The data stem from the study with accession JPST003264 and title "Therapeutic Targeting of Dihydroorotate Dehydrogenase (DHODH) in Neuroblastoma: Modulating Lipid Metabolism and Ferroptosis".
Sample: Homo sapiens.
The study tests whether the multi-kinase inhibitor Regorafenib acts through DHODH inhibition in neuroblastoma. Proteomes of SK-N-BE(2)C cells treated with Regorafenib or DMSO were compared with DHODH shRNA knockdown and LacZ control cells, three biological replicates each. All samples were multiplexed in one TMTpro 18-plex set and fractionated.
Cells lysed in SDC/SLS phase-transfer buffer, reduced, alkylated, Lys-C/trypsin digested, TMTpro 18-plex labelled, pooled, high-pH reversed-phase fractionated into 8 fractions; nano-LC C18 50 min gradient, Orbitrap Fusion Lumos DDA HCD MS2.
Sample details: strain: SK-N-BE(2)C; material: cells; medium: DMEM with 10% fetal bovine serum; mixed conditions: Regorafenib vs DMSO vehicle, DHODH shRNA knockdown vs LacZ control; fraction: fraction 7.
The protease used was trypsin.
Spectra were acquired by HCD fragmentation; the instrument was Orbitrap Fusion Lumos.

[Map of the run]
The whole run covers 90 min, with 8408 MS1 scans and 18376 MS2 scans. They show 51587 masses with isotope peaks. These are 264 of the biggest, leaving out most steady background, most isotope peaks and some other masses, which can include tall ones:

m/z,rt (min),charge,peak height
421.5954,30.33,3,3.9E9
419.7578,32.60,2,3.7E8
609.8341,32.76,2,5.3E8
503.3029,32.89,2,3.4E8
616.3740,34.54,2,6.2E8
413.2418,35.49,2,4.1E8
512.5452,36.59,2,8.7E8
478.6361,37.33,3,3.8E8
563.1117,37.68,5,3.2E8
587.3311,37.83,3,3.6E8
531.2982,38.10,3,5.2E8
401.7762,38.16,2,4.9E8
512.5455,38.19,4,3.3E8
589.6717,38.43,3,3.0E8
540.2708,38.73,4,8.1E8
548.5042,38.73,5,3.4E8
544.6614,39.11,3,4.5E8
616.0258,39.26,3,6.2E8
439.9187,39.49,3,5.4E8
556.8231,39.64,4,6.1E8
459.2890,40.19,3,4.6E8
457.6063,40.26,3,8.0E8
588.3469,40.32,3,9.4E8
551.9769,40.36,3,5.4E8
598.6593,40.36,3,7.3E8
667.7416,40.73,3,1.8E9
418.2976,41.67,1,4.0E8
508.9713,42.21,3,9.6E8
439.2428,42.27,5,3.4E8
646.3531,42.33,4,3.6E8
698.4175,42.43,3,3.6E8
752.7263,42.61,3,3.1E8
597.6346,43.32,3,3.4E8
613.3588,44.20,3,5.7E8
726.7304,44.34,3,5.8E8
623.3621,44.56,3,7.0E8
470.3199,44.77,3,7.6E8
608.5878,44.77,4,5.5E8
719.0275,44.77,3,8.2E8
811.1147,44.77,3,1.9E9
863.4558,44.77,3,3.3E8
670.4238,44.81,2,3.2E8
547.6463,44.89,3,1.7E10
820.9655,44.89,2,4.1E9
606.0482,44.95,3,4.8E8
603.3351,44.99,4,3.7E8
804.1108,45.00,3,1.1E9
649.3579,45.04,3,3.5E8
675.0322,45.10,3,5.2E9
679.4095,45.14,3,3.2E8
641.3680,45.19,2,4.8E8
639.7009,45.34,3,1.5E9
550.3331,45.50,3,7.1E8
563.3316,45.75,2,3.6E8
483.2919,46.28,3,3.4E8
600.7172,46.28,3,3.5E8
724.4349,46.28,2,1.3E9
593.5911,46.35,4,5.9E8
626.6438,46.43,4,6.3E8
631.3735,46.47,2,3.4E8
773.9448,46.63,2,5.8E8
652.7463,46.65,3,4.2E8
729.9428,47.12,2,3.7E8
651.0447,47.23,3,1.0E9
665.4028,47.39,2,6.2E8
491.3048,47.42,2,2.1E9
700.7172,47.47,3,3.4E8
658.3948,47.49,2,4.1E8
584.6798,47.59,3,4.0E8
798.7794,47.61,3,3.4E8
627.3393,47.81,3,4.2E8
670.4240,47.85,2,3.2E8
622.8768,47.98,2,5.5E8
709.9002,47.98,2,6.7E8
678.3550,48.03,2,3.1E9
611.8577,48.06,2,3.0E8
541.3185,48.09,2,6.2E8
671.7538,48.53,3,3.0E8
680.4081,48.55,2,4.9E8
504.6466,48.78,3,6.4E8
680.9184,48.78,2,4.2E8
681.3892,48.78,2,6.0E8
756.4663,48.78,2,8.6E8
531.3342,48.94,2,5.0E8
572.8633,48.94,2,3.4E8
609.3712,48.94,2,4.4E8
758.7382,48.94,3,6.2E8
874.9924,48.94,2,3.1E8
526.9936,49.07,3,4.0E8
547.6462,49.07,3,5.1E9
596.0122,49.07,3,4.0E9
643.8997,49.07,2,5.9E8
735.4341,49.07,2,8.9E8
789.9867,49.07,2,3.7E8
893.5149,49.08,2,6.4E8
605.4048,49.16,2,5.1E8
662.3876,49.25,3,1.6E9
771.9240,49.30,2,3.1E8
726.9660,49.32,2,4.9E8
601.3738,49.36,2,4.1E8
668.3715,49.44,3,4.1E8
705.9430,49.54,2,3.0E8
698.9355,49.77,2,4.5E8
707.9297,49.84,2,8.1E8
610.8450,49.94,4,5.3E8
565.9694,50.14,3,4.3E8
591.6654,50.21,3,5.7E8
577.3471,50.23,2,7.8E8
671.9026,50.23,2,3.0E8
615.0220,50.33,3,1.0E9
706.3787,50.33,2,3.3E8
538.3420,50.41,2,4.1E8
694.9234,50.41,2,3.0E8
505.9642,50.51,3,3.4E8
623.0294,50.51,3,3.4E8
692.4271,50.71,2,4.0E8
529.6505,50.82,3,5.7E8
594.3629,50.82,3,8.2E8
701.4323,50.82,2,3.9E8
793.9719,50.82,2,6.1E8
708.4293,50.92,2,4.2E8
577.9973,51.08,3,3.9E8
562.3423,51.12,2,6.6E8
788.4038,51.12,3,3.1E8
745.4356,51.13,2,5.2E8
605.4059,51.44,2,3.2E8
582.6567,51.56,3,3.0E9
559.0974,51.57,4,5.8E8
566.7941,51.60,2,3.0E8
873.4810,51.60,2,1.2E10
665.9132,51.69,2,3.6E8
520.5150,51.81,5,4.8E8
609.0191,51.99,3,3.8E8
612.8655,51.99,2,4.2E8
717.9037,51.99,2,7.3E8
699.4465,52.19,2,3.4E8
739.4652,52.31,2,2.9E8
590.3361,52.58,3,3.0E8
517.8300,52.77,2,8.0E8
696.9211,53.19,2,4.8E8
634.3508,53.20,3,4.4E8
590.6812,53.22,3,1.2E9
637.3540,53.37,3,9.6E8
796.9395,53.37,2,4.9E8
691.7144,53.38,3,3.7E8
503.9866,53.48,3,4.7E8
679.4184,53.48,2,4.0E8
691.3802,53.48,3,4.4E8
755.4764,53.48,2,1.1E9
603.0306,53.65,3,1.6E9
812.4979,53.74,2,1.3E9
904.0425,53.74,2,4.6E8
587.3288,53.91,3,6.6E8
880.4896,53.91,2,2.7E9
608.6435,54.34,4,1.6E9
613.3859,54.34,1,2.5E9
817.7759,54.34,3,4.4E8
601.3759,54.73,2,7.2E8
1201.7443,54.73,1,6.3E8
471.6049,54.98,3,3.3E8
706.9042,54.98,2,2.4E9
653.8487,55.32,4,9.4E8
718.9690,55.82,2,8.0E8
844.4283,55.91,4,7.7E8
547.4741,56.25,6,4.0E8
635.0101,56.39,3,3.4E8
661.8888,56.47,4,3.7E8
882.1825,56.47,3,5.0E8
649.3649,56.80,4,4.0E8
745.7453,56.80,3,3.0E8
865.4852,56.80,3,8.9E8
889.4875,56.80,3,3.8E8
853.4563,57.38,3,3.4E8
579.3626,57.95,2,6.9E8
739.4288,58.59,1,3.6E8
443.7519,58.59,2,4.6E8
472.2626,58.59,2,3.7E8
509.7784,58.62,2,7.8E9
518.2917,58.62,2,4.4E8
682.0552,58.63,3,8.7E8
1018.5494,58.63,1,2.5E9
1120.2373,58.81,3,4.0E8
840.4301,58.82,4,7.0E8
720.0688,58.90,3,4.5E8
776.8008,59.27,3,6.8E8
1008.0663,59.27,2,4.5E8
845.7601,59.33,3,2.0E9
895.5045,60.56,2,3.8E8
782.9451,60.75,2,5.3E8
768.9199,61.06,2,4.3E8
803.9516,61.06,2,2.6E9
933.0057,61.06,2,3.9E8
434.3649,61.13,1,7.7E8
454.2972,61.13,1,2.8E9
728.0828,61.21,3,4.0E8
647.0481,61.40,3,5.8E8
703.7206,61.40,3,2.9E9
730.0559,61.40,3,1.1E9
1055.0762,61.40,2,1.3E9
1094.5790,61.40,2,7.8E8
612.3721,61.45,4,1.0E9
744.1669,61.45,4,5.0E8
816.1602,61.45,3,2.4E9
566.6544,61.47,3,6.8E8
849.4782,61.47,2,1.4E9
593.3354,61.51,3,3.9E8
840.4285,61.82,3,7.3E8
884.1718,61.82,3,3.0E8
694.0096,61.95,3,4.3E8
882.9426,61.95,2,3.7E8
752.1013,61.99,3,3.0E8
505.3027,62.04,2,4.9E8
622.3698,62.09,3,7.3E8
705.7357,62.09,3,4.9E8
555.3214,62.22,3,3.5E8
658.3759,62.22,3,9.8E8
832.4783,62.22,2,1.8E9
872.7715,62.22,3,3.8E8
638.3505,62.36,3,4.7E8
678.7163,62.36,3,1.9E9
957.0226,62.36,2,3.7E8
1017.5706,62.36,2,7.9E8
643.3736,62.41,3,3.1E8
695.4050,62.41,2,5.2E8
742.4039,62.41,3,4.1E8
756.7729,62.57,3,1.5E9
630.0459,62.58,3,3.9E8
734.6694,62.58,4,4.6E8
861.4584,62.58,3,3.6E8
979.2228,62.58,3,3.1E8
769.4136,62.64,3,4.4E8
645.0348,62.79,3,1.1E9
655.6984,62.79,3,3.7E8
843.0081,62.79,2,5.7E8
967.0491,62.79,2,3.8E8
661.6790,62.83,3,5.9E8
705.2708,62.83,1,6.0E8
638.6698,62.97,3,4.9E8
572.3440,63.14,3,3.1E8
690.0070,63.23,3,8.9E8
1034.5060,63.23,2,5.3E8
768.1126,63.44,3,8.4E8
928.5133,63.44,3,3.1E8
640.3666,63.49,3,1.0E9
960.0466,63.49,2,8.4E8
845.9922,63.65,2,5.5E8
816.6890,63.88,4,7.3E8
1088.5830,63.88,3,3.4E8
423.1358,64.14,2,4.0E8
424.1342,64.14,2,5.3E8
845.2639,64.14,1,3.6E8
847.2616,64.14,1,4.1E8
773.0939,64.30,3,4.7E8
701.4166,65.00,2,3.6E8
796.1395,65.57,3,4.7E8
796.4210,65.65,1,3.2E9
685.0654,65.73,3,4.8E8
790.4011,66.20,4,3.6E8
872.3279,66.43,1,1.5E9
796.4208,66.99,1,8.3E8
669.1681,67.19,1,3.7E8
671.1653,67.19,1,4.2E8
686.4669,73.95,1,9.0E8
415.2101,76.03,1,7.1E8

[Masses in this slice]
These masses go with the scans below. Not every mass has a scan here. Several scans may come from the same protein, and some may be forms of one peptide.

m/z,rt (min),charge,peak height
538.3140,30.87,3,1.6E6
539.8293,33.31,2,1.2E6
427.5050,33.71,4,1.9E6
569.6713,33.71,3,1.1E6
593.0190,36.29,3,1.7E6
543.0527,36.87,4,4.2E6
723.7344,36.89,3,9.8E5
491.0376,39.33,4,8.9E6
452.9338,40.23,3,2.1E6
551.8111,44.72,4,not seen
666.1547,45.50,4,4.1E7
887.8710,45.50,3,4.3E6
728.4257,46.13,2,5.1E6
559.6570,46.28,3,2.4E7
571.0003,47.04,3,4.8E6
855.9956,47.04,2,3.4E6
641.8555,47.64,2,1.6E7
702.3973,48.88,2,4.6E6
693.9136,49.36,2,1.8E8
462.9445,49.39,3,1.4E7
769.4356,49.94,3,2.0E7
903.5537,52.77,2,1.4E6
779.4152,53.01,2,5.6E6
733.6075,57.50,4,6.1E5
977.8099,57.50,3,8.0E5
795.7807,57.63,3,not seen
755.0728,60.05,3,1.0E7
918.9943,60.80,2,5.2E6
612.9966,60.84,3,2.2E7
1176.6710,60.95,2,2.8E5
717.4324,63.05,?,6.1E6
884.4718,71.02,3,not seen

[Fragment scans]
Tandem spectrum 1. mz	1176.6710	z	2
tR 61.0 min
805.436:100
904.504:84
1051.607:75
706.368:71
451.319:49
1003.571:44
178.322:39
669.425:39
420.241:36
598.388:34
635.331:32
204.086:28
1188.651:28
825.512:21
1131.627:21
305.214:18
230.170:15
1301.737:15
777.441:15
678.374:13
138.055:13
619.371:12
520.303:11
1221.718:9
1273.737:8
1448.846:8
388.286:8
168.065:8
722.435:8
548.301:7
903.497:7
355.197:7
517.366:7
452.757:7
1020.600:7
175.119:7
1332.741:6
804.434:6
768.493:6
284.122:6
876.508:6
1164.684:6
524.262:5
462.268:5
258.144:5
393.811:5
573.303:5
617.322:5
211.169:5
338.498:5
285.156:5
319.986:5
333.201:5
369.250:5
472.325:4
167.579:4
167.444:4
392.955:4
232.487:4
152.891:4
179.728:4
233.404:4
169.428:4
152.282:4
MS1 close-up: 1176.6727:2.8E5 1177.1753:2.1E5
Best match: (+304.21)-DQSAVVVQGLPEGVAFK(+304.21)
Posterior probability: 0.99
Source protein: General transcription factor II-I (GTF2I, P78347)
Peak identities:
int(SAV): 258.14
int(PEG): 284.12
int(VQG): 285.16
tag ion: 305.21
int(AVVV): 369.25
b1: 420.24
y1: 451.32
a2: 520.30
b2: 548.30
y2: 598.39
b3-H2O: 617.32
b3: 635.33
y3: 669.43
a4: 678.37
b4: 706.37
y4: 768.49
a5: 777.44
b5: 805.44
y5: 825.51
a6: 876.51
b6: 904.50
b7: 1003.57
y7: 1051.61
b8: 1131.63
y8: 1164.68
b9: 1188.65
y9: 1221.72
a10: 1273.74
b10: 1301.74
y10-NH3: 1332.74
y11: 1448.85

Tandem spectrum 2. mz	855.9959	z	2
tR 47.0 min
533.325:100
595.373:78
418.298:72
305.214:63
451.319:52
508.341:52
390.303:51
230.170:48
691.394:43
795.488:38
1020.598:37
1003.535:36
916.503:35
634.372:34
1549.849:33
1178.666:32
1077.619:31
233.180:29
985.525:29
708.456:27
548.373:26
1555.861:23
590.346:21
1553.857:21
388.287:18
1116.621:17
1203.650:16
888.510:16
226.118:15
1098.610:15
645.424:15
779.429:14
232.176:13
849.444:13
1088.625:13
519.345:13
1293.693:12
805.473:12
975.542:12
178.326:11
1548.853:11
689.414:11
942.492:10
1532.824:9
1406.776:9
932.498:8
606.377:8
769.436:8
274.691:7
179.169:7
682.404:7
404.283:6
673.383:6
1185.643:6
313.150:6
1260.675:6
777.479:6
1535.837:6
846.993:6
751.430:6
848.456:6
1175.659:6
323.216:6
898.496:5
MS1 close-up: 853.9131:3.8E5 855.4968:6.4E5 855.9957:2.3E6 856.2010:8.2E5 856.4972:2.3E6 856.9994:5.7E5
Best match: (+304.21)-LDTGPQSLSGK(+304.21)
Posterior probability: 0.99
Source protein: General transcription factor IIF subunit 1 (GTF2F1, P35269)
Peak identities:
int(PQ): 226.12
tag ion: 305.21
int(PQS): 313.15
a1: 390.30
b1: 418.30
y1: 451.32
y2: 508.34
b2: 533.33
y3: 595.37
a3: 606.38
b3: 634.37
b4-H2O: 673.38
b4: 691.39
y4: 708.46
y5-H2O: 777.48
y5: 795.49
precursor-H2O 2+: 846.99
a6: 888.51
b6-H2O: 898.50
b6: 916.50
a7: 975.54
b7-H2O: 985.53
b7: 1003.54
y7: 1020.60
y8: 1077.62
a8: 1088.63
b8-H2O: 1098.61
b8: 1116.62
a9: 1175.66
y9: 1178.67
b9-H2O: 1185.64
b9: 1203.65
b10: 1260.68
y10: 1293.69
Further peaks fit a co-eluting peptide: (+304.21)-ITMEYSSSGK(+304.21), 2+, precursor 855.96. Ions: b2 519.35, y4 682.40, y5 769.44, b4 779.43, y6 932.50, b5 942.49

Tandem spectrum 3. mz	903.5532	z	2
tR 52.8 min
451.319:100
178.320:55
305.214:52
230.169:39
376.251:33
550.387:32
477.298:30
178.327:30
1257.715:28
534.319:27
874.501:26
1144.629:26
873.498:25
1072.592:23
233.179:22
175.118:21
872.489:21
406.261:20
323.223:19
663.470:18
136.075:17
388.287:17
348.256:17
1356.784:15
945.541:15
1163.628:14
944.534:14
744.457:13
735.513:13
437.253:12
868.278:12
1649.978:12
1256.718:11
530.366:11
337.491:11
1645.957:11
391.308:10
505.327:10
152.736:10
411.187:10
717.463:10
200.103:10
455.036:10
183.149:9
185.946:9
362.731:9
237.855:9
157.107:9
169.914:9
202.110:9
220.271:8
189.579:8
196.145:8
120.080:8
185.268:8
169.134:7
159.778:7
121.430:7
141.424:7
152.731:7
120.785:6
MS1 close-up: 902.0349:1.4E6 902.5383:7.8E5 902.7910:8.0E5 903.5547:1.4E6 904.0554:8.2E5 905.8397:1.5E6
Best match: (+304.21)-ATGPLEAQALVK(+304.21)
Posterior probability: 0.99
Source protein: Protein TMED8 (TMED8, Q6PL24)
Peak identities:
tag ion: 305.21
a1: 348.26
b1: 376.25
y1: 451.32
b2: 477.30
b3: 534.32
y2: 550.39
y3: 663.47
b5: 744.46
b6: 873.50
b6 iso1: 874.50
b7: 944.53
b7 iso1: 945.54
b8: 1072.59
b10: 1256.72

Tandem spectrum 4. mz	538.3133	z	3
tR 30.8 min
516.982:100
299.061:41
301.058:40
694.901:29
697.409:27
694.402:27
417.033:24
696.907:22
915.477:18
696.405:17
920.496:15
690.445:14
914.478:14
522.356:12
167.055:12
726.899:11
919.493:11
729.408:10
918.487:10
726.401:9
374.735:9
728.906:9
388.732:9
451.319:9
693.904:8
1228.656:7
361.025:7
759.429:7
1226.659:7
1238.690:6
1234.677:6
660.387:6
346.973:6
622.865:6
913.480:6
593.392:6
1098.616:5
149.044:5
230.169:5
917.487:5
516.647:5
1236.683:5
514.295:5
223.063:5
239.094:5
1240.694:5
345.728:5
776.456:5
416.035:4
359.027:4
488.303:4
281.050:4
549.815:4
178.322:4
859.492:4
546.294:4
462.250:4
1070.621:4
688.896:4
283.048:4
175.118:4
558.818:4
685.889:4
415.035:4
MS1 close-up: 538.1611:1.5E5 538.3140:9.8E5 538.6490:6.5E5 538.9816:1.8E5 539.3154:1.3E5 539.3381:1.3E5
Best match: (+304.21)-RVSEM(+15.99)PAAK(+304.21)
Posterior probability: 0.90
Source protein: General transcription factor IIF subunit 1 (GTF2F1, P35269)
Peak identities:
y4 2+: 345.73
b4 2+: 388.73
y1: 451.32
b5 2+: 462.25
precursor-CH4SO 3+: 516.98
y2: 522.36
b7 2+: 546.29
y3: 593.39
y4: 690.45
b4-NH3: 759.43
b4: 776.46
b5-CH4SO: 859.49
b8-CH4SO: 1098.62

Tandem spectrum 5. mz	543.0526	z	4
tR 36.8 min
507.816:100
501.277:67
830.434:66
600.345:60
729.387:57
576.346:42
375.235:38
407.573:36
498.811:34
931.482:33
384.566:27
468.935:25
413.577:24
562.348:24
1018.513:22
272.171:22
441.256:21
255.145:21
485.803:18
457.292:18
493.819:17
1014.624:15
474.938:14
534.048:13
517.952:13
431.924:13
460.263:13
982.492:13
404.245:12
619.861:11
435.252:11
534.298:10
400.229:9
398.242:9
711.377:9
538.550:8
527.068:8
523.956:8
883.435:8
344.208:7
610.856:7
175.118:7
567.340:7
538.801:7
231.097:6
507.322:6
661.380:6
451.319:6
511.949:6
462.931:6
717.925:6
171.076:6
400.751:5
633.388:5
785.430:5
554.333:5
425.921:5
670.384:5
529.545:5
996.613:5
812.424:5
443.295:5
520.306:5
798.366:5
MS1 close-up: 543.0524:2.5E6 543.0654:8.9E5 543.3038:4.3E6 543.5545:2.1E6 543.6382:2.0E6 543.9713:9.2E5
Best match: (+304.21)-RPELLTHSTTEVTQPR
Posterior probability: 0.99
Source protein: General transcription factor II-I (GTF2I, P78347)
Peak identities:
y1: 175.12
int(TE): 231.10
y2-NH3: 255.15
y2: 272.17
b3 2+: 344.21
b7 3+: 384.57
y3: 400.23
b4 2+: 400.75
b8 3+: 413.58
b5 2+: 457.29
b6-H2O 2+: 498.81
y4: 501.28
b6 2+: 507.82
b11 3+: 523.96
precursor-H2O 4+: 538.55
precursor-NH3 4+: 538.80
b7-H2O 2+: 567.34
b7 2+: 576.35
y5: 600.35
b8-H2O 2+: 610.86
b8 2+: 619.86
b9-H2O 2+: 661.38
b9 2+: 670.38
y6-H2O: 711.38
y6: 729.39
b11 2+: 785.43
y7-H2O: 812.42
y7: 830.43
y8: 931.48
b6-H2O: 996.61
b6: 1014.62
y9: 1018.51

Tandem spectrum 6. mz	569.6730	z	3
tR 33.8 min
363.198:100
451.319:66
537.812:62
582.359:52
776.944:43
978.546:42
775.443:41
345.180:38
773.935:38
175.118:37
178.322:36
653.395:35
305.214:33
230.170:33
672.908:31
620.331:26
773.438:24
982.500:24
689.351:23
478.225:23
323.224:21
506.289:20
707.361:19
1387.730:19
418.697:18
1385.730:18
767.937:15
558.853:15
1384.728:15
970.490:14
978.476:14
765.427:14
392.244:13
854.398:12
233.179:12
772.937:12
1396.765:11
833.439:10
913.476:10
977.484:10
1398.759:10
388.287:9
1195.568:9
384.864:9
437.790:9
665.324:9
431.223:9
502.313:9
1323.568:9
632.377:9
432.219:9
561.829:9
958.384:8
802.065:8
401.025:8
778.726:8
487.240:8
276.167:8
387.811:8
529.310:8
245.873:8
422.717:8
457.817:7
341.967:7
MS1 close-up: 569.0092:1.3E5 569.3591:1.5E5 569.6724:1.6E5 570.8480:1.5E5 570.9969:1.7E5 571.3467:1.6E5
Best match: (+304.21)-K(+304.21)HELLN(+0.98)STR
Posterior probability: 0.99
Source protein: General transcription factor II-I (GTF2I, P78347)
Peak identities:
y1: 175.12
y2: 276.17
tag ion: 305.21
y3: 363.20
b2 2+: 437.79
y4: 478.23
b3 2+: 502.31
b4 2+: 558.85
b6 2+: 672.91
y7: 833.44
y8: 970.49

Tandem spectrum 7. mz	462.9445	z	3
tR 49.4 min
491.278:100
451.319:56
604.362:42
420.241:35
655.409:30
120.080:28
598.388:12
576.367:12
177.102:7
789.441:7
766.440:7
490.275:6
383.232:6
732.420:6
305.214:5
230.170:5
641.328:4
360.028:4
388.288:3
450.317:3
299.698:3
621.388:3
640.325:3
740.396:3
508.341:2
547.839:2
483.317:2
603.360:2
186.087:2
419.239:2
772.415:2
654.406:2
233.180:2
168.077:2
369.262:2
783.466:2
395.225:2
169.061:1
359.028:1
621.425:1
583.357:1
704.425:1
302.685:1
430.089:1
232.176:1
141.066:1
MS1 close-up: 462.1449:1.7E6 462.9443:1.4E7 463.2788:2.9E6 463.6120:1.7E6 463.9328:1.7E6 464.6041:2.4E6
Best match: (+304.21)-DALQGFK(+304.21)
Posterior probability: 0.99
Source protein: U2 small nuclear ribonucleoprotein B'' (SNRPB2, P08579) (or a close relative)
Peak identities:
F immonium: 120.08
int(QG): 186.09
y2 2+: 299.70
tag ion: 305.21
b1: 420.24
y1: 451.32
b2: 491.28
a3: 576.37
y2: 598.39
b3: 604.36
y3: 655.41
a4: 704.43
b4: 732.42
y4-NH3: 766.44
b5-NH3: 772.42
y4: 783.47
b5: 789.44

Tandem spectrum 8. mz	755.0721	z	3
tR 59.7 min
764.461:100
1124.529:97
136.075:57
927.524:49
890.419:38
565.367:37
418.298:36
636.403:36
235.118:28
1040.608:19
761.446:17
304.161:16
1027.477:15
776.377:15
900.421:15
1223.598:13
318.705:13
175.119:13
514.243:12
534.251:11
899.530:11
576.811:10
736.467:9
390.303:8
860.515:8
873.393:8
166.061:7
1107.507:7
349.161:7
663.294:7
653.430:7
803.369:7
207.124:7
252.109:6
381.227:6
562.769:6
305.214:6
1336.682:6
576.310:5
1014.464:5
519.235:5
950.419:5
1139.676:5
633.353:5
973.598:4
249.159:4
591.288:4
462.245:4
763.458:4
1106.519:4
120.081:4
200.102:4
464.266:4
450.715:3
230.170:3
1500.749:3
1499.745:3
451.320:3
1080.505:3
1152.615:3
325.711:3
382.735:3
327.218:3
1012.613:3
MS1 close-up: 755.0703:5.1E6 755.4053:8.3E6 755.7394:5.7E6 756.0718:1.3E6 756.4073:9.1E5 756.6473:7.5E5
Best match: (+304.21)-IFAQYLVPHNLETEER
Posterior probability: 0.99
Source protein: Sister chromatid cohesion protein PDS5 homolog A (PDS5A, Q29RF7)
Peak identities:
F immonium: 120.08
Y immonium: 136.08
y1: 175.12
int(AQ): 200.10
int(PH-CO): 207.12
int(PH): 235.12
int(HN): 252.11
y2: 304.16
tag ion: 305.21
int(PHN): 349.16
a1: 390.30
b1: 418.30
int(PHNL): 462.25
y8 2+: 514.24
y4: 534.25
y9 2+: 562.77
b2: 565.37
int(PHNLE): 591.29
b3: 636.40
y5: 663.29
a4: 736.47
b4: 764.46
y6: 776.38
y7-NH3: 873.39
y7: 890.42
a5: 899.53
b5: 927.52
a6: 1012.61
y8: 1027.48
b6: 1040.61
y9-H2O: 1106.52
y9-NH3: 1107.51
y9: 1124.53
b7: 1139.68
y10: 1223.60
y11: 1336.68
y12: 1499.75
y12 iso1: 1500.75

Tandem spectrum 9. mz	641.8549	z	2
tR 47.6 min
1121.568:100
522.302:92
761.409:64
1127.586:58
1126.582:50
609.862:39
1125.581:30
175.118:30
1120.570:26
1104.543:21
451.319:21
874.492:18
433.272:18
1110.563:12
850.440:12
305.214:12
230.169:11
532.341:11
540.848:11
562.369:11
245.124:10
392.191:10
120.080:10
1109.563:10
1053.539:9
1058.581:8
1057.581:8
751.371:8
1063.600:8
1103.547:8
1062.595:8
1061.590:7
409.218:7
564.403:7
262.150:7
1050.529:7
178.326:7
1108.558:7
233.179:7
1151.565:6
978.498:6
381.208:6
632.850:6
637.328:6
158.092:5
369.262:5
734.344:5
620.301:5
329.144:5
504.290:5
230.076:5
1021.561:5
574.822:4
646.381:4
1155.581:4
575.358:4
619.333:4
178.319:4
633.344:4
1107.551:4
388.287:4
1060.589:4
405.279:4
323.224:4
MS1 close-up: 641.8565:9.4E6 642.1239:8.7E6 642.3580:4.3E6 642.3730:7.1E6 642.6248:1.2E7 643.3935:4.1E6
Best match: (+304.21)-QVNDLFSR
Posterior probability: 0.99
Source protein: General transcription factor II-I (GTF2I, P78347) (or a close relative)
Peak identities:
F immonium: 120.08
y1-NH3: 158.09
y1: 175.12
y2-NH3: 245.12
y2: 262.15
tag ion: 305.21
int(VND): 329.14
y3-NH3: 392.19
a1: 405.28
y3: 409.22
b1: 433.27
y4-H2O: 504.29
y4: 522.30
b2: 532.34
y5-NH3: 620.30
precursor-H2O 2+: 632.85
precursor-NH3 2+: 633.34
y5: 637.33
b3: 646.38
y6-NH3: 734.34
y6: 751.37
b4: 761.41
y7: 850.44
b5: 874.49
b6: 1021.56

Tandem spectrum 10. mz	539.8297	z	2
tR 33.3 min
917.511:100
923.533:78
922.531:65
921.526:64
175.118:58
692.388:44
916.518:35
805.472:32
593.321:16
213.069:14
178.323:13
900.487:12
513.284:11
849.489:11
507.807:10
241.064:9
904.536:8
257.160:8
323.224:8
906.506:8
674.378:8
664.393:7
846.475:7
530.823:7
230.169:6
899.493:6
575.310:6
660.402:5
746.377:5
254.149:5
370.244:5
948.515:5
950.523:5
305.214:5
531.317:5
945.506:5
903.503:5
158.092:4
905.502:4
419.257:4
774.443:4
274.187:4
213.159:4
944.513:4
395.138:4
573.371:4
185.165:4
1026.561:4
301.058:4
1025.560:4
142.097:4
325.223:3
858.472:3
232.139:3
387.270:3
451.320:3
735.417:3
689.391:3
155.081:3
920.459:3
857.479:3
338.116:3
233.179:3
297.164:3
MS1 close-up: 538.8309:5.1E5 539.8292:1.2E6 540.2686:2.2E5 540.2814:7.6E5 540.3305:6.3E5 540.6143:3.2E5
Best match: (+304.21)-NSSVIVR
Posterior probability: 0.99
Source protein: F-box only protein 27 (FBXO27, Q8NI29) (or a close relative)
Peak identities:
y1-NH3: 158.09
y1: 175.12
y2-NH3: 257.16
y2: 274.19
tag ion: 305.21
y3-NH3: 370.24
y3: 387.27
b1: 419.26
precursor-H2O 2+: 530.82
precursor-NH3 2+: 531.32
y5: 573.37
b3-H2O: 575.31
b3: 593.32
y6: 660.40
a4: 664.39
b4-H2O: 674.38
b4: 692.39
b5: 805.47
b6: 904.54

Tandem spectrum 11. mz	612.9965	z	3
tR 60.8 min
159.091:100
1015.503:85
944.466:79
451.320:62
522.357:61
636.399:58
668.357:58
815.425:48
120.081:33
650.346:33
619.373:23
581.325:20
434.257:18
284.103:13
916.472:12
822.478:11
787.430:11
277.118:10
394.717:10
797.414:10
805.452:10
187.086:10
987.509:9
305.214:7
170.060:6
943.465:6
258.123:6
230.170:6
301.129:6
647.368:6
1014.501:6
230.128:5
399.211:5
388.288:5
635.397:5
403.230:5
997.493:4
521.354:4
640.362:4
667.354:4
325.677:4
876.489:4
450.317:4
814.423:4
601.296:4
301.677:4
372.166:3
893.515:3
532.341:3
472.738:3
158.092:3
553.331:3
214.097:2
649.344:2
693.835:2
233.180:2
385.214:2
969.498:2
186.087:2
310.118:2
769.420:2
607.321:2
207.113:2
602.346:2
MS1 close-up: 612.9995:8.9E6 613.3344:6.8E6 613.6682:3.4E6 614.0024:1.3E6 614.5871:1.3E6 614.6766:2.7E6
Best match: (+304.21)-EFSFEAWNAK(+304.21)
Posterior probability: 0.99
Source protein: General transcription factor II-I (GTF2I, P78347)
Peak identities:
F immonium: 120.08
int(NA-CO): 158.09
W immonium: 159.09
int(NA): 186.09
int(AW-CO): 230.13
int(AW): 258.12
int(FE): 277.12
int(WN): 301.13
tag ion: 305.21
int(AWN): 372.17
y4-NH3 2+: 403.23
b1: 434.26
y1: 451.32
y2: 522.36
a2: 553.33
b2: 581.33
precursor-NH3 3+: 607.32
y3-NH3: 619.37
y3: 636.40
a3: 640.36
b3-H2O: 650.35
b3: 668.36
a4: 787.43
b4-H2O: 797.41
y4-NH3: 805.45
b4: 815.43
y4: 822.48
y5-NH3: 876.49
y5: 893.52
a5: 916.47
b5: 944.47
a6: 987.51
b6-H2O: 997.49
b6: 1015.50

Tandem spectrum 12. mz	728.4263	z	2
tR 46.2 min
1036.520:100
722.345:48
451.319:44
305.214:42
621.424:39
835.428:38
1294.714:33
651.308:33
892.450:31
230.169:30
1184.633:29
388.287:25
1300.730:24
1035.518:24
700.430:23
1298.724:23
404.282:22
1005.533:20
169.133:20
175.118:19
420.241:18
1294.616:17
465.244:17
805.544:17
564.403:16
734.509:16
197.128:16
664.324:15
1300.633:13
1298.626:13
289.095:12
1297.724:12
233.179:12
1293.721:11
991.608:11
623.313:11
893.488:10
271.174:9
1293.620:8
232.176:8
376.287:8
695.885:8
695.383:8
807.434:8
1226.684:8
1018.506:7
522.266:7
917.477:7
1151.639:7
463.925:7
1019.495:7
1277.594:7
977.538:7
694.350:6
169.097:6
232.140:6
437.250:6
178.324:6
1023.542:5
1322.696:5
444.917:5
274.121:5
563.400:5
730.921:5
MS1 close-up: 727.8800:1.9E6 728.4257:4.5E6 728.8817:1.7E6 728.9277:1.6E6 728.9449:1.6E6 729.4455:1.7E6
Best match: (+304.21)-C(+57.02)GEALGLK(+304.21)
Posterior probability: 0.99
Source protein: General transcription factor II-I (GTF2I, P78347)
Peak identities:
tag ion: 305.21
a1: 437.25
y1: 451.32
b1: 465.24
b2: 522.27
y2: 564.40
y3: 621.42
a3: 623.31
b3: 651.31
a4: 694.35
b4: 722.35
y4: 734.51
y5: 805.54
a5: 807.43
b5: 835.43
b6: 892.45
a7: 977.54
y7: 991.61
b7: 1005.53

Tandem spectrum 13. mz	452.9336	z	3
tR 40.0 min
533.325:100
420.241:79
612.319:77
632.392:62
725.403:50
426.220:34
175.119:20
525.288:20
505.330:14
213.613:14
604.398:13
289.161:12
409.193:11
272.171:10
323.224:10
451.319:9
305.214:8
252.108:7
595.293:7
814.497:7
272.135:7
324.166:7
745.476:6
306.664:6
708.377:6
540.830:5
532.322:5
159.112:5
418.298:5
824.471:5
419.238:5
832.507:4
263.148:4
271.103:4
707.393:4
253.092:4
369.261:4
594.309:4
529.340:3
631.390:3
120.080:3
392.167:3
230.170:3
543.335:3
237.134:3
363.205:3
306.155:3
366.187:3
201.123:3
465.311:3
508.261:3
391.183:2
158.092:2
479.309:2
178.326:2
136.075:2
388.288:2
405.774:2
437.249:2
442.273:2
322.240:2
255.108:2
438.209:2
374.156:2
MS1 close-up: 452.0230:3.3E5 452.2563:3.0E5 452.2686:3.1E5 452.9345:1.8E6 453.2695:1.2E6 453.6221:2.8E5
Best match: (+304.21)-DLVLSVHNR
Posterior probability: 0.99
Source protein: Spliceosome associated factor 3, U4/U6 recycling protein (SART3, Q15020)
Peak identities:
y1-NH3: 158.09
y1: 175.12
int(LS): 201.12
y3 2+: 213.61
int(VH): 237.13
int(HN): 252.11
y4 2+: 263.15
y2-NH3: 272.14
y2: 289.16
tag ion: 305.21
int(SVH-H2O): 306.16
y5 2+: 306.66
int(SVH): 324.17
y6 2+: 363.21
y3-NH3: 409.19
b1: 420.24
y3: 426.22
int(LSVH): 437.25
int(SVHN): 438.21
a2: 505.33
y4-NH3: 508.26
y4: 525.29
b2: 533.33
y5-H2O: 594.31
y5-NH3: 595.29
a3: 604.40
y5: 612.32
b3: 632.39
y6-H2O: 707.39
y6-NH3: 708.38
y6: 725.40
b4: 745.48
b5-H2O: 814.50
y7: 824.47
b5: 832.51

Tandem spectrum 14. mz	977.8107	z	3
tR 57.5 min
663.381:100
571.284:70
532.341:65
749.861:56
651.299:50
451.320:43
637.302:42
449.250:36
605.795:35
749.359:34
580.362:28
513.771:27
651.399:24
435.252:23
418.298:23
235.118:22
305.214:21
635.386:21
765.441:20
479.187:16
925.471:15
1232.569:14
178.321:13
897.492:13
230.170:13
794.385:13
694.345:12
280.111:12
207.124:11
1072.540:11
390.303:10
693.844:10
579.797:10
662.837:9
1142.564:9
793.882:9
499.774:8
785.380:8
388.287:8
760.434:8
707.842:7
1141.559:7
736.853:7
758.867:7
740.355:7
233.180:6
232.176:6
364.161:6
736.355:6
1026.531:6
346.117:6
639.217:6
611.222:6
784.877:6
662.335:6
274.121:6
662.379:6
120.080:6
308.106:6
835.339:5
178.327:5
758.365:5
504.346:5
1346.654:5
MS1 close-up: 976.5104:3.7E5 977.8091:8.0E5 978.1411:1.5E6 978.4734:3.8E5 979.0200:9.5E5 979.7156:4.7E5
Best match: (+304.21)-INMPHEDC(+57.02)ITALC(+57.02)FC(+57.02)NAEK(+304.21)
Posterior probability: 0.99
Source protein: WD repeat-containing protein 75 (WDR75, Q8IWA0)
Peak identities:
F immonium: 120.08
int(PH-CO): 207.12
int(PH): 235.12
int(C(+57.02)I): 274.12
int(C(+57.02)F-CO): 280.11
tag ion: 305.21
int(C(+57.02)F): 308.11
int(C(+57.02)NA): 346.12
int(PHE): 364.16
a1: 390.30
b1: 418.30
b5 2+: 449.25
y1: 451.32
int(PHED): 479.19
a2: 504.35
b6 2+: 513.77
b2: 532.34
b7 2+: 571.28
y2: 580.36
a3: 635.39
int(PHEDC(+57.02)): 639.22
b8 2+: 651.30
y3: 651.40
b3: 663.38
b9 2+: 707.84
b10-H2O 2+: 749.36
b10-H2O 2+ iso1: 749.86
b10 2+: 758.37
b10 2+ iso1: 758.87
b4: 760.43
y4: 765.44
b11-H2O 2+: 784.88
b11-H2O 2+ iso1: 785.38
b11 2+: 793.88
b11 2+ iso1: 794.39
b5: 897.49
y5: 925.47
b6: 1026.53
y6: 1072.54
b7: 1141.56
b7 iso1: 1142.56
y7: 1232.57

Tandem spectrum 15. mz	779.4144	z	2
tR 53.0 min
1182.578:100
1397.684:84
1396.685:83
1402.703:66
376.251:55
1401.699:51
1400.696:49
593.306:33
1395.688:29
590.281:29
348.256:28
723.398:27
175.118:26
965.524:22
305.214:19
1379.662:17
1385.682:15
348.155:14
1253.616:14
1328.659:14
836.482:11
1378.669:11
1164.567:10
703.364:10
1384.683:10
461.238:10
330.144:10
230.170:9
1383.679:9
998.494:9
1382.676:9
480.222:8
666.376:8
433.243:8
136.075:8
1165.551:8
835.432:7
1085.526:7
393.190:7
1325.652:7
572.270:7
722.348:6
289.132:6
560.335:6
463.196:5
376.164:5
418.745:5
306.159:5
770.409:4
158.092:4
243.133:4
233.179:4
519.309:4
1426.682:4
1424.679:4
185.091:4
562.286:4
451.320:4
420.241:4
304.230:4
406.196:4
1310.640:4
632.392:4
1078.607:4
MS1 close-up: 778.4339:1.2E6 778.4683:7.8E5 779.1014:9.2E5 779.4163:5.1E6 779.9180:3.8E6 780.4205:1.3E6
Best match: (+304.21)-APSYLEISSMR
Posterior probability: 0.99
Source protein: General transcription factor II-I (GTF2I, P78347)
Peak identities:
Y immonium: 136.08
y1-NH3: 158.09
y1: 175.12
y2-NH3: 289.13
tag ion: 305.21
y2: 306.16
int(PSY-H2O): 330.14
int(PSY): 348.16
a1: 348.26
y3-NH3: 376.16
b1: 376.25
y3: 393.19
int(YLE): 406.20
int(PSYL): 461.24
y4-NH3: 463.20
y4: 480.22
b3: 560.34
int(PSYLE): 590.28
y5: 593.31
int(PSYLEI): 703.36
y6: 722.35
b4: 723.40
precursor-H2O 2+: 770.41
y7: 835.43
b5: 836.48
b6: 965.52
y8: 998.49
b7: 1078.61
y9: 1085.53
y10-H2O: 1164.57
y10-NH3: 1165.55
y10: 1182.58

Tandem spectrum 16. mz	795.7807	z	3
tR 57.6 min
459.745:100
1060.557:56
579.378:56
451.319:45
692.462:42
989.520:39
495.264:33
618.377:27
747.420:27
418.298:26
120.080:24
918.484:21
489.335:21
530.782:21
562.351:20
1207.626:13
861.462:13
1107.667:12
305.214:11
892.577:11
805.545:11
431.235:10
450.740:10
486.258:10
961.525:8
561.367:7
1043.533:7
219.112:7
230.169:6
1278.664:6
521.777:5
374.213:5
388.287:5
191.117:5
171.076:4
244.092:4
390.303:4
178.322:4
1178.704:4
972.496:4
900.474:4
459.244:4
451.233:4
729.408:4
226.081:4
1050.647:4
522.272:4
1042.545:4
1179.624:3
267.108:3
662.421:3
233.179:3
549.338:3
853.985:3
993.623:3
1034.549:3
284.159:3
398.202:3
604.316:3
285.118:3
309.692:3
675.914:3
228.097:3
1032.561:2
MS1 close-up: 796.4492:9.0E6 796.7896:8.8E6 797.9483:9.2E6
Best match: (+304.21)-IAEENGAAFAGGTSLIQK(+304.21)
Posterior probability: 0.99
Source protein: Large ribosomal subunit protein uL1m (MRPL1, Q9BYD6)
Peak identities:
F immonium: 120.08
int(AF-CO): 191.12
int(AF): 219.11
int(EN-H2O): 226.08
int(EN): 244.09
tag ion: 305.21
a1: 390.30
b1: 418.30
y1: 451.32
b2: 489.34
y2-H2O: 561.37
y2-NH3: 562.35
y2: 579.38
b3: 618.38
y3: 692.46
b4-H2O: 729.41
b4: 747.42
y4: 805.55
b5: 861.46
y5: 892.58
b6-H2O: 900.47
b6: 918.48
a7: 961.53
b7-NH3: 972.50
b7: 989.52
y6: 993.62
a8: 1032.56
b8-H2O: 1042.55
b8-NH3: 1043.53
y7: 1050.65
b8: 1060.56
y8: 1107.67
y9: 1178.70
a9: 1179.62
b9: 1207.63
b10: 1278.66

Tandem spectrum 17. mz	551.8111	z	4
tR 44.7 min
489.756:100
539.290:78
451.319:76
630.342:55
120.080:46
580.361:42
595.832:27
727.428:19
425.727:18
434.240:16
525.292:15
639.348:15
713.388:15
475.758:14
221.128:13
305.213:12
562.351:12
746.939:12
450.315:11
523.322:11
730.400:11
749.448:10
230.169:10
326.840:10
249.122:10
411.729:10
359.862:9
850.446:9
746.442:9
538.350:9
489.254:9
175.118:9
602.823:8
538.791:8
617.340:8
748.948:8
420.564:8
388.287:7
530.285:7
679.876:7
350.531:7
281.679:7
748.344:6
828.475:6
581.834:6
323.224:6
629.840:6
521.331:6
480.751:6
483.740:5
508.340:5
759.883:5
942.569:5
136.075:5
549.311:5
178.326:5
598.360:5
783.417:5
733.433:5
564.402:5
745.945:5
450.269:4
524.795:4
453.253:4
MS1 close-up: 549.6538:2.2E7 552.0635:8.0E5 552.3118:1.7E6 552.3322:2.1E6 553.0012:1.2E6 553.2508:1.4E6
Best match: (+304.21)-HGVDHQVISVTFEK(+304.21)
Posterior probability: 0.99
Source protein: Spliceosome associated factor 3, U4/U6 recycling protein (SART3, Q15020)
Peak identities:
F immonium: 120.08
int(TF-CO): 221.13
int(TF): 249.12
y2-H2O 2+: 281.68
tag ion: 305.21
b6 3+: 326.84
b7 3+: 359.86
b5 2+: 425.73
y1: 451.32
b6-H2O 2+: 480.75
b6 2+: 489.76
b7-H2O 2+: 530.29
b7 2+: 539.29
y2-H2O: 562.35
y2: 580.36
b8 2+: 595.83
b3: 598.36
b9-H2O 2+: 630.34
b9 2+: 639.35
b10-H2O 2+: 679.88
b4: 713.39
y3: 727.43
b11-H2O 2+: 730.40
y4: 828.48
b5: 850.45

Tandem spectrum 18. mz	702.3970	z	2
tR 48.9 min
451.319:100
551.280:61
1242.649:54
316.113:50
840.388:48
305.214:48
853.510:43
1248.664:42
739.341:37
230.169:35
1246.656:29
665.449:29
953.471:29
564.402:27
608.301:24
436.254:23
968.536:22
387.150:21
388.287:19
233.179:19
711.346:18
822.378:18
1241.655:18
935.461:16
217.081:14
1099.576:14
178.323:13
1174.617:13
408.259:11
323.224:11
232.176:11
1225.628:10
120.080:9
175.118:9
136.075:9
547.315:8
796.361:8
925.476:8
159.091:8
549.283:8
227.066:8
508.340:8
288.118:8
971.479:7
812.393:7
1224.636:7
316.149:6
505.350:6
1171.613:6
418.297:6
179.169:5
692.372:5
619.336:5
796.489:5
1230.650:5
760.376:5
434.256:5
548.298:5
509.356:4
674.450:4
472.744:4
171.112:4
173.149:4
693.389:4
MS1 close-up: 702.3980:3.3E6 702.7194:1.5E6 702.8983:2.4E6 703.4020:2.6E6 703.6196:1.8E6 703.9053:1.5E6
Best match: (+304.21)-MDGMTIK(+304.21)
Posterior probability: 0.99
Source protein: Spliceosome associated factor 3, U4/U6 recycling protein (SART3, Q15020)
Peak identities:
tag ion: 305.21
a1: 408.26
b1: 436.25
y1: 451.32
b2: 551.28
y2: 564.40
b3: 608.30
y3: 665.45
precursor-H2O 2+: 693.39
a4: 711.35
b4: 739.34
y4: 796.49
a5: 812.39
b5-H2O: 822.38
b5: 840.39
y5: 853.51
a6: 925.48
b6-H2O: 935.46
b6: 953.47
y6: 968.54

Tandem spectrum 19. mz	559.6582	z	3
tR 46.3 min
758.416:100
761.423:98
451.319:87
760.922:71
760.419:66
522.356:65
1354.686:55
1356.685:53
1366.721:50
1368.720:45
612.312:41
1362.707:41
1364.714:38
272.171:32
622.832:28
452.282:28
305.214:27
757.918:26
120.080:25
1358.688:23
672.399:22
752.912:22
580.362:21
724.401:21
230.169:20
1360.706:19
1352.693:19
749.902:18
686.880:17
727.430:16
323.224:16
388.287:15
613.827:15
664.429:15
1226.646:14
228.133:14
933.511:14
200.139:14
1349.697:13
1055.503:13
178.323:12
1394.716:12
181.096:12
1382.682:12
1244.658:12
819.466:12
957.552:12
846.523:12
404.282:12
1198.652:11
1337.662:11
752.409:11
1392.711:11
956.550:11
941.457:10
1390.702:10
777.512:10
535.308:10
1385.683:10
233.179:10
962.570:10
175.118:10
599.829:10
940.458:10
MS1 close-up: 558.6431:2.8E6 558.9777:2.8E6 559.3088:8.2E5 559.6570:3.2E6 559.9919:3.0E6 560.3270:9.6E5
Best match: (+304.21)-VREFNFEK(+304.21)
Posterior probability: 0.90
Source protein: General transcription factor II-I (GTF2I, P78347)
Peak identities:
F immonium: 120.08
tag ion: 305.21
b1: 404.28
y1: 451.32
y2: 580.36
b7 2+: 613.83
b3-NH3: 672.40
y3: 727.43
b4-NH3: 819.47
b5-NH3: 933.51
a7: 1198.65
b7: 1226.65

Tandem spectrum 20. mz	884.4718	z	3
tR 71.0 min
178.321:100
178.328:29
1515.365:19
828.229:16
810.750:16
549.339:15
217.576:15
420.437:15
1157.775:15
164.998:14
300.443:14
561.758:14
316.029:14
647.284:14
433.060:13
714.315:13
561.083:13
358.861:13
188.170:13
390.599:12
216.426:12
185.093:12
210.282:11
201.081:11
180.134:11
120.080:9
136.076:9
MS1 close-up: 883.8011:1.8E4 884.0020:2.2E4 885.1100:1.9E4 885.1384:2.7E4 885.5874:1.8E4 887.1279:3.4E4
Best match: no reliable match

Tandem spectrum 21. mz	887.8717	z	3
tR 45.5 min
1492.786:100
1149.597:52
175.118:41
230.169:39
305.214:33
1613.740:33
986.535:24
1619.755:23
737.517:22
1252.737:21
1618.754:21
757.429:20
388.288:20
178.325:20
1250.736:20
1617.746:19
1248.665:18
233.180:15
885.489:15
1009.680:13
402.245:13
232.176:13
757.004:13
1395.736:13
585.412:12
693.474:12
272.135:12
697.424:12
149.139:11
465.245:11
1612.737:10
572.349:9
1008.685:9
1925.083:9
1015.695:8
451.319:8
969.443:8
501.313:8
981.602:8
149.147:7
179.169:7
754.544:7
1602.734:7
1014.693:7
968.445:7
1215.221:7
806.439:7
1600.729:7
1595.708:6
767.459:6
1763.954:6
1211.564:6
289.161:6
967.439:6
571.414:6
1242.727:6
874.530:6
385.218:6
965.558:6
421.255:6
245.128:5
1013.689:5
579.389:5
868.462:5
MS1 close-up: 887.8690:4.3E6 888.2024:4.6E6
Best match: (+304.21)-K(+304.21)K(+304.21)PFVYTQGQAVLNR
Posterior probability: 0.99
Source protein: Aminopeptidase B (RNPEP, Q9H4A4)
Peak identities:
y1: 175.12
int(PF): 245.13
y2-NH3: 272.14
y2: 289.16
tag ion: 305.21
y3-NH3: 385.22
y3: 402.25
y4: 501.31
y5: 572.35
b2 2+: 585.41
b1: 737.52
b5 2+: 757.00
y7: 757.43
y8-NH3: 868.46
y8: 885.49
b9 2+: 981.60
y9: 986.54
y10: 1149.60
y11: 1248.67
y12: 1395.74
y13: 1492.79
y14: 1925.08

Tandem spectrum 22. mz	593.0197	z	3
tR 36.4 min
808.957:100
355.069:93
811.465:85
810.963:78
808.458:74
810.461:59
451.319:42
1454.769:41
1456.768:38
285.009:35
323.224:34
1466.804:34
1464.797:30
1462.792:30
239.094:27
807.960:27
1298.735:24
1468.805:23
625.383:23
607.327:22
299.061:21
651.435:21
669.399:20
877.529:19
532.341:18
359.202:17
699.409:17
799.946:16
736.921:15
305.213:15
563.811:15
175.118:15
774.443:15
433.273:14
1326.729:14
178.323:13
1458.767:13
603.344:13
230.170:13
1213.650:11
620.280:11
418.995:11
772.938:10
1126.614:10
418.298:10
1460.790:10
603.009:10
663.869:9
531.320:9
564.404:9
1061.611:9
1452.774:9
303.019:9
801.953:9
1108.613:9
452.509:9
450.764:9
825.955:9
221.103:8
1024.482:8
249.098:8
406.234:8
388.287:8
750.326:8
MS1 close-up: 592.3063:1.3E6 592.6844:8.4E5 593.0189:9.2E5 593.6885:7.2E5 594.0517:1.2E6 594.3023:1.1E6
Best match: (+304.21)-SRPAPSPESIK(+304.21)
Posterior probability: 0.99
Source protein: ATP-dependent RNA helicase DDX54 (DDX54, Q8TDD1)
Peak identities:
tag ion: 305.21
b6 2+: 450.76
y1: 451.32
b8 2+: 563.81
y2: 564.40
b9 2+: 607.33
y3: 651.44
b10 2+: 663.87
b4-NH3: 699.41
y5: 877.53
y7: 1061.61
b8-H2O: 1108.61
b8: 1126.61
b9: 1213.65
a10: 1298.74
b10: 1326.73

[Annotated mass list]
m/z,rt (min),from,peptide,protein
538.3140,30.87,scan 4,(+304.21)-RVSEM(+15.99)PAAK(+304.21),GTF2F1
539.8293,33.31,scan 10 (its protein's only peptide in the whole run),(+304.21)-NSSVIVR,FBXO27 (or a close relative) (rests on one peptide)
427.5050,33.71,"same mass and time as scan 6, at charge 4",(+304.21)-K(+304.21)HELLN(+0.98)STR,GTF2I
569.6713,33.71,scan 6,(+304.21)-K(+304.21)HELLN(+0.98)STR,GTF2I
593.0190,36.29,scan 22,(+304.21)-SRPAPSPESIK(+304.21),DDX54
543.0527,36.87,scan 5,(+304.21)-RPELLTHSTTEVTQPR,GTF2I
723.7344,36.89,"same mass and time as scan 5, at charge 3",(+304.21)-RPELLTHSTTEVTQPR,GTF2I
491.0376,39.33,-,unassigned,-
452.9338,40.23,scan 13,(+304.21)-DLVLSVHNR,SART3
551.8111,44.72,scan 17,(+304.21)-HGVDHQVISVTFEK(+304.21),SART3
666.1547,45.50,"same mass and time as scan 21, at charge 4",(+304.21)-K(+304.21)K(+304.21)PFVYTQGQAVLNR,RNPEP
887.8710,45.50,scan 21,(+304.21)-K(+304.21)K(+304.21)PFVYTQGQAVLNR,RNPEP
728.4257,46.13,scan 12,(+304.21)-C(+57.02)GEALGLK(+304.21),GTF2I
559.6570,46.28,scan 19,(+304.21)-VREFNFEK(+304.21),GTF2I
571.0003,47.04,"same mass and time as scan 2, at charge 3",(+304.21)-LDTGPQSLSGK(+304.21),GTF2F1
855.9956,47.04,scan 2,(+304.21)-LDTGPQSLSGK(+304.21),GTF2F1
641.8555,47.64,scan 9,(+304.21)-QVNDLFSR,GTF2I (or a close relative)
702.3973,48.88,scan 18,(+304.21)-MDGMTIK(+304.21),SART3
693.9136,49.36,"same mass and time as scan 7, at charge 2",(+304.21)-DALQGFK(+304.21),SNRPB2 (or a close relative)
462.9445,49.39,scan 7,(+304.21)-DALQGFK(+304.21),SNRPB2 (or a close relative)
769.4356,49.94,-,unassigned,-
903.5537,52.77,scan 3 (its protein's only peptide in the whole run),(+304.21)-ATGPLEAQALVK(+304.21),TMED8 (rests on one peptide)
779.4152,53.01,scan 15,(+304.21)-APSYLEISSMR,GTF2I
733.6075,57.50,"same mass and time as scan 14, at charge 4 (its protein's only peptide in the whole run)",(+304.21)-INMPHEDC(+57.02)ITALC(+57.02)FC(+57.02)NAEK(+304.21),WDR75 (rests on one peptide)
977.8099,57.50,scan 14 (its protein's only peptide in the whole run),(+304.21)-INMPHEDC(+57.02)ITALC(+57.02)FC(+57.02)NAEK(+304.21),WDR75 (rests on one peptide)
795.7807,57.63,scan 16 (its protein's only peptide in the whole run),(+304.21)-IAEENGAAFAGGTSLIQK(+304.21),MRPL1 (rests on one peptide)
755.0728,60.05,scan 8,(+304.21)-IFAQYLVPHNLETEER,PDS5A
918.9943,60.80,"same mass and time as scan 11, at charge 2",(+304.21)-EFSFEAWNAK(+304.21),GTF2I
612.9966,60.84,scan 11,(+304.21)-EFSFEAWNAK(+304.21),GTF2I
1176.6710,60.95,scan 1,(+304.21)-DQSAVVVQGLPEGVAFK(+304.21),GTF2I
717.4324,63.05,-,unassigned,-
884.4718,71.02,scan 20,unassigned,-

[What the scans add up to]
- Scans 1, 5, 6, 9, 11, 12, 15 and 19: 8 peptides of General transcription factor II-I (GTF2I, P78347). These scans cover residues 144-160, 346-353, 435-443, 540-555, 720-729, 745-752, 871-878 and 917-927 of its 998 residues. 1 of the peptides could also come from a close relative.
- Scans 2 and 4: 2 peptides of General transcription factor IIF subunit 1 (GTF2F1, P35269). These scans cover residues 413-421 and 425-435 of its 517 residues.
- Scans 13, 17 and 18: 3 peptides of Spliceosome associated factor 3, U4/U6 recycling protein (SART3, Q15020). These scans cover residues 362-370, 392-405 and 861-867 of its 963 residues.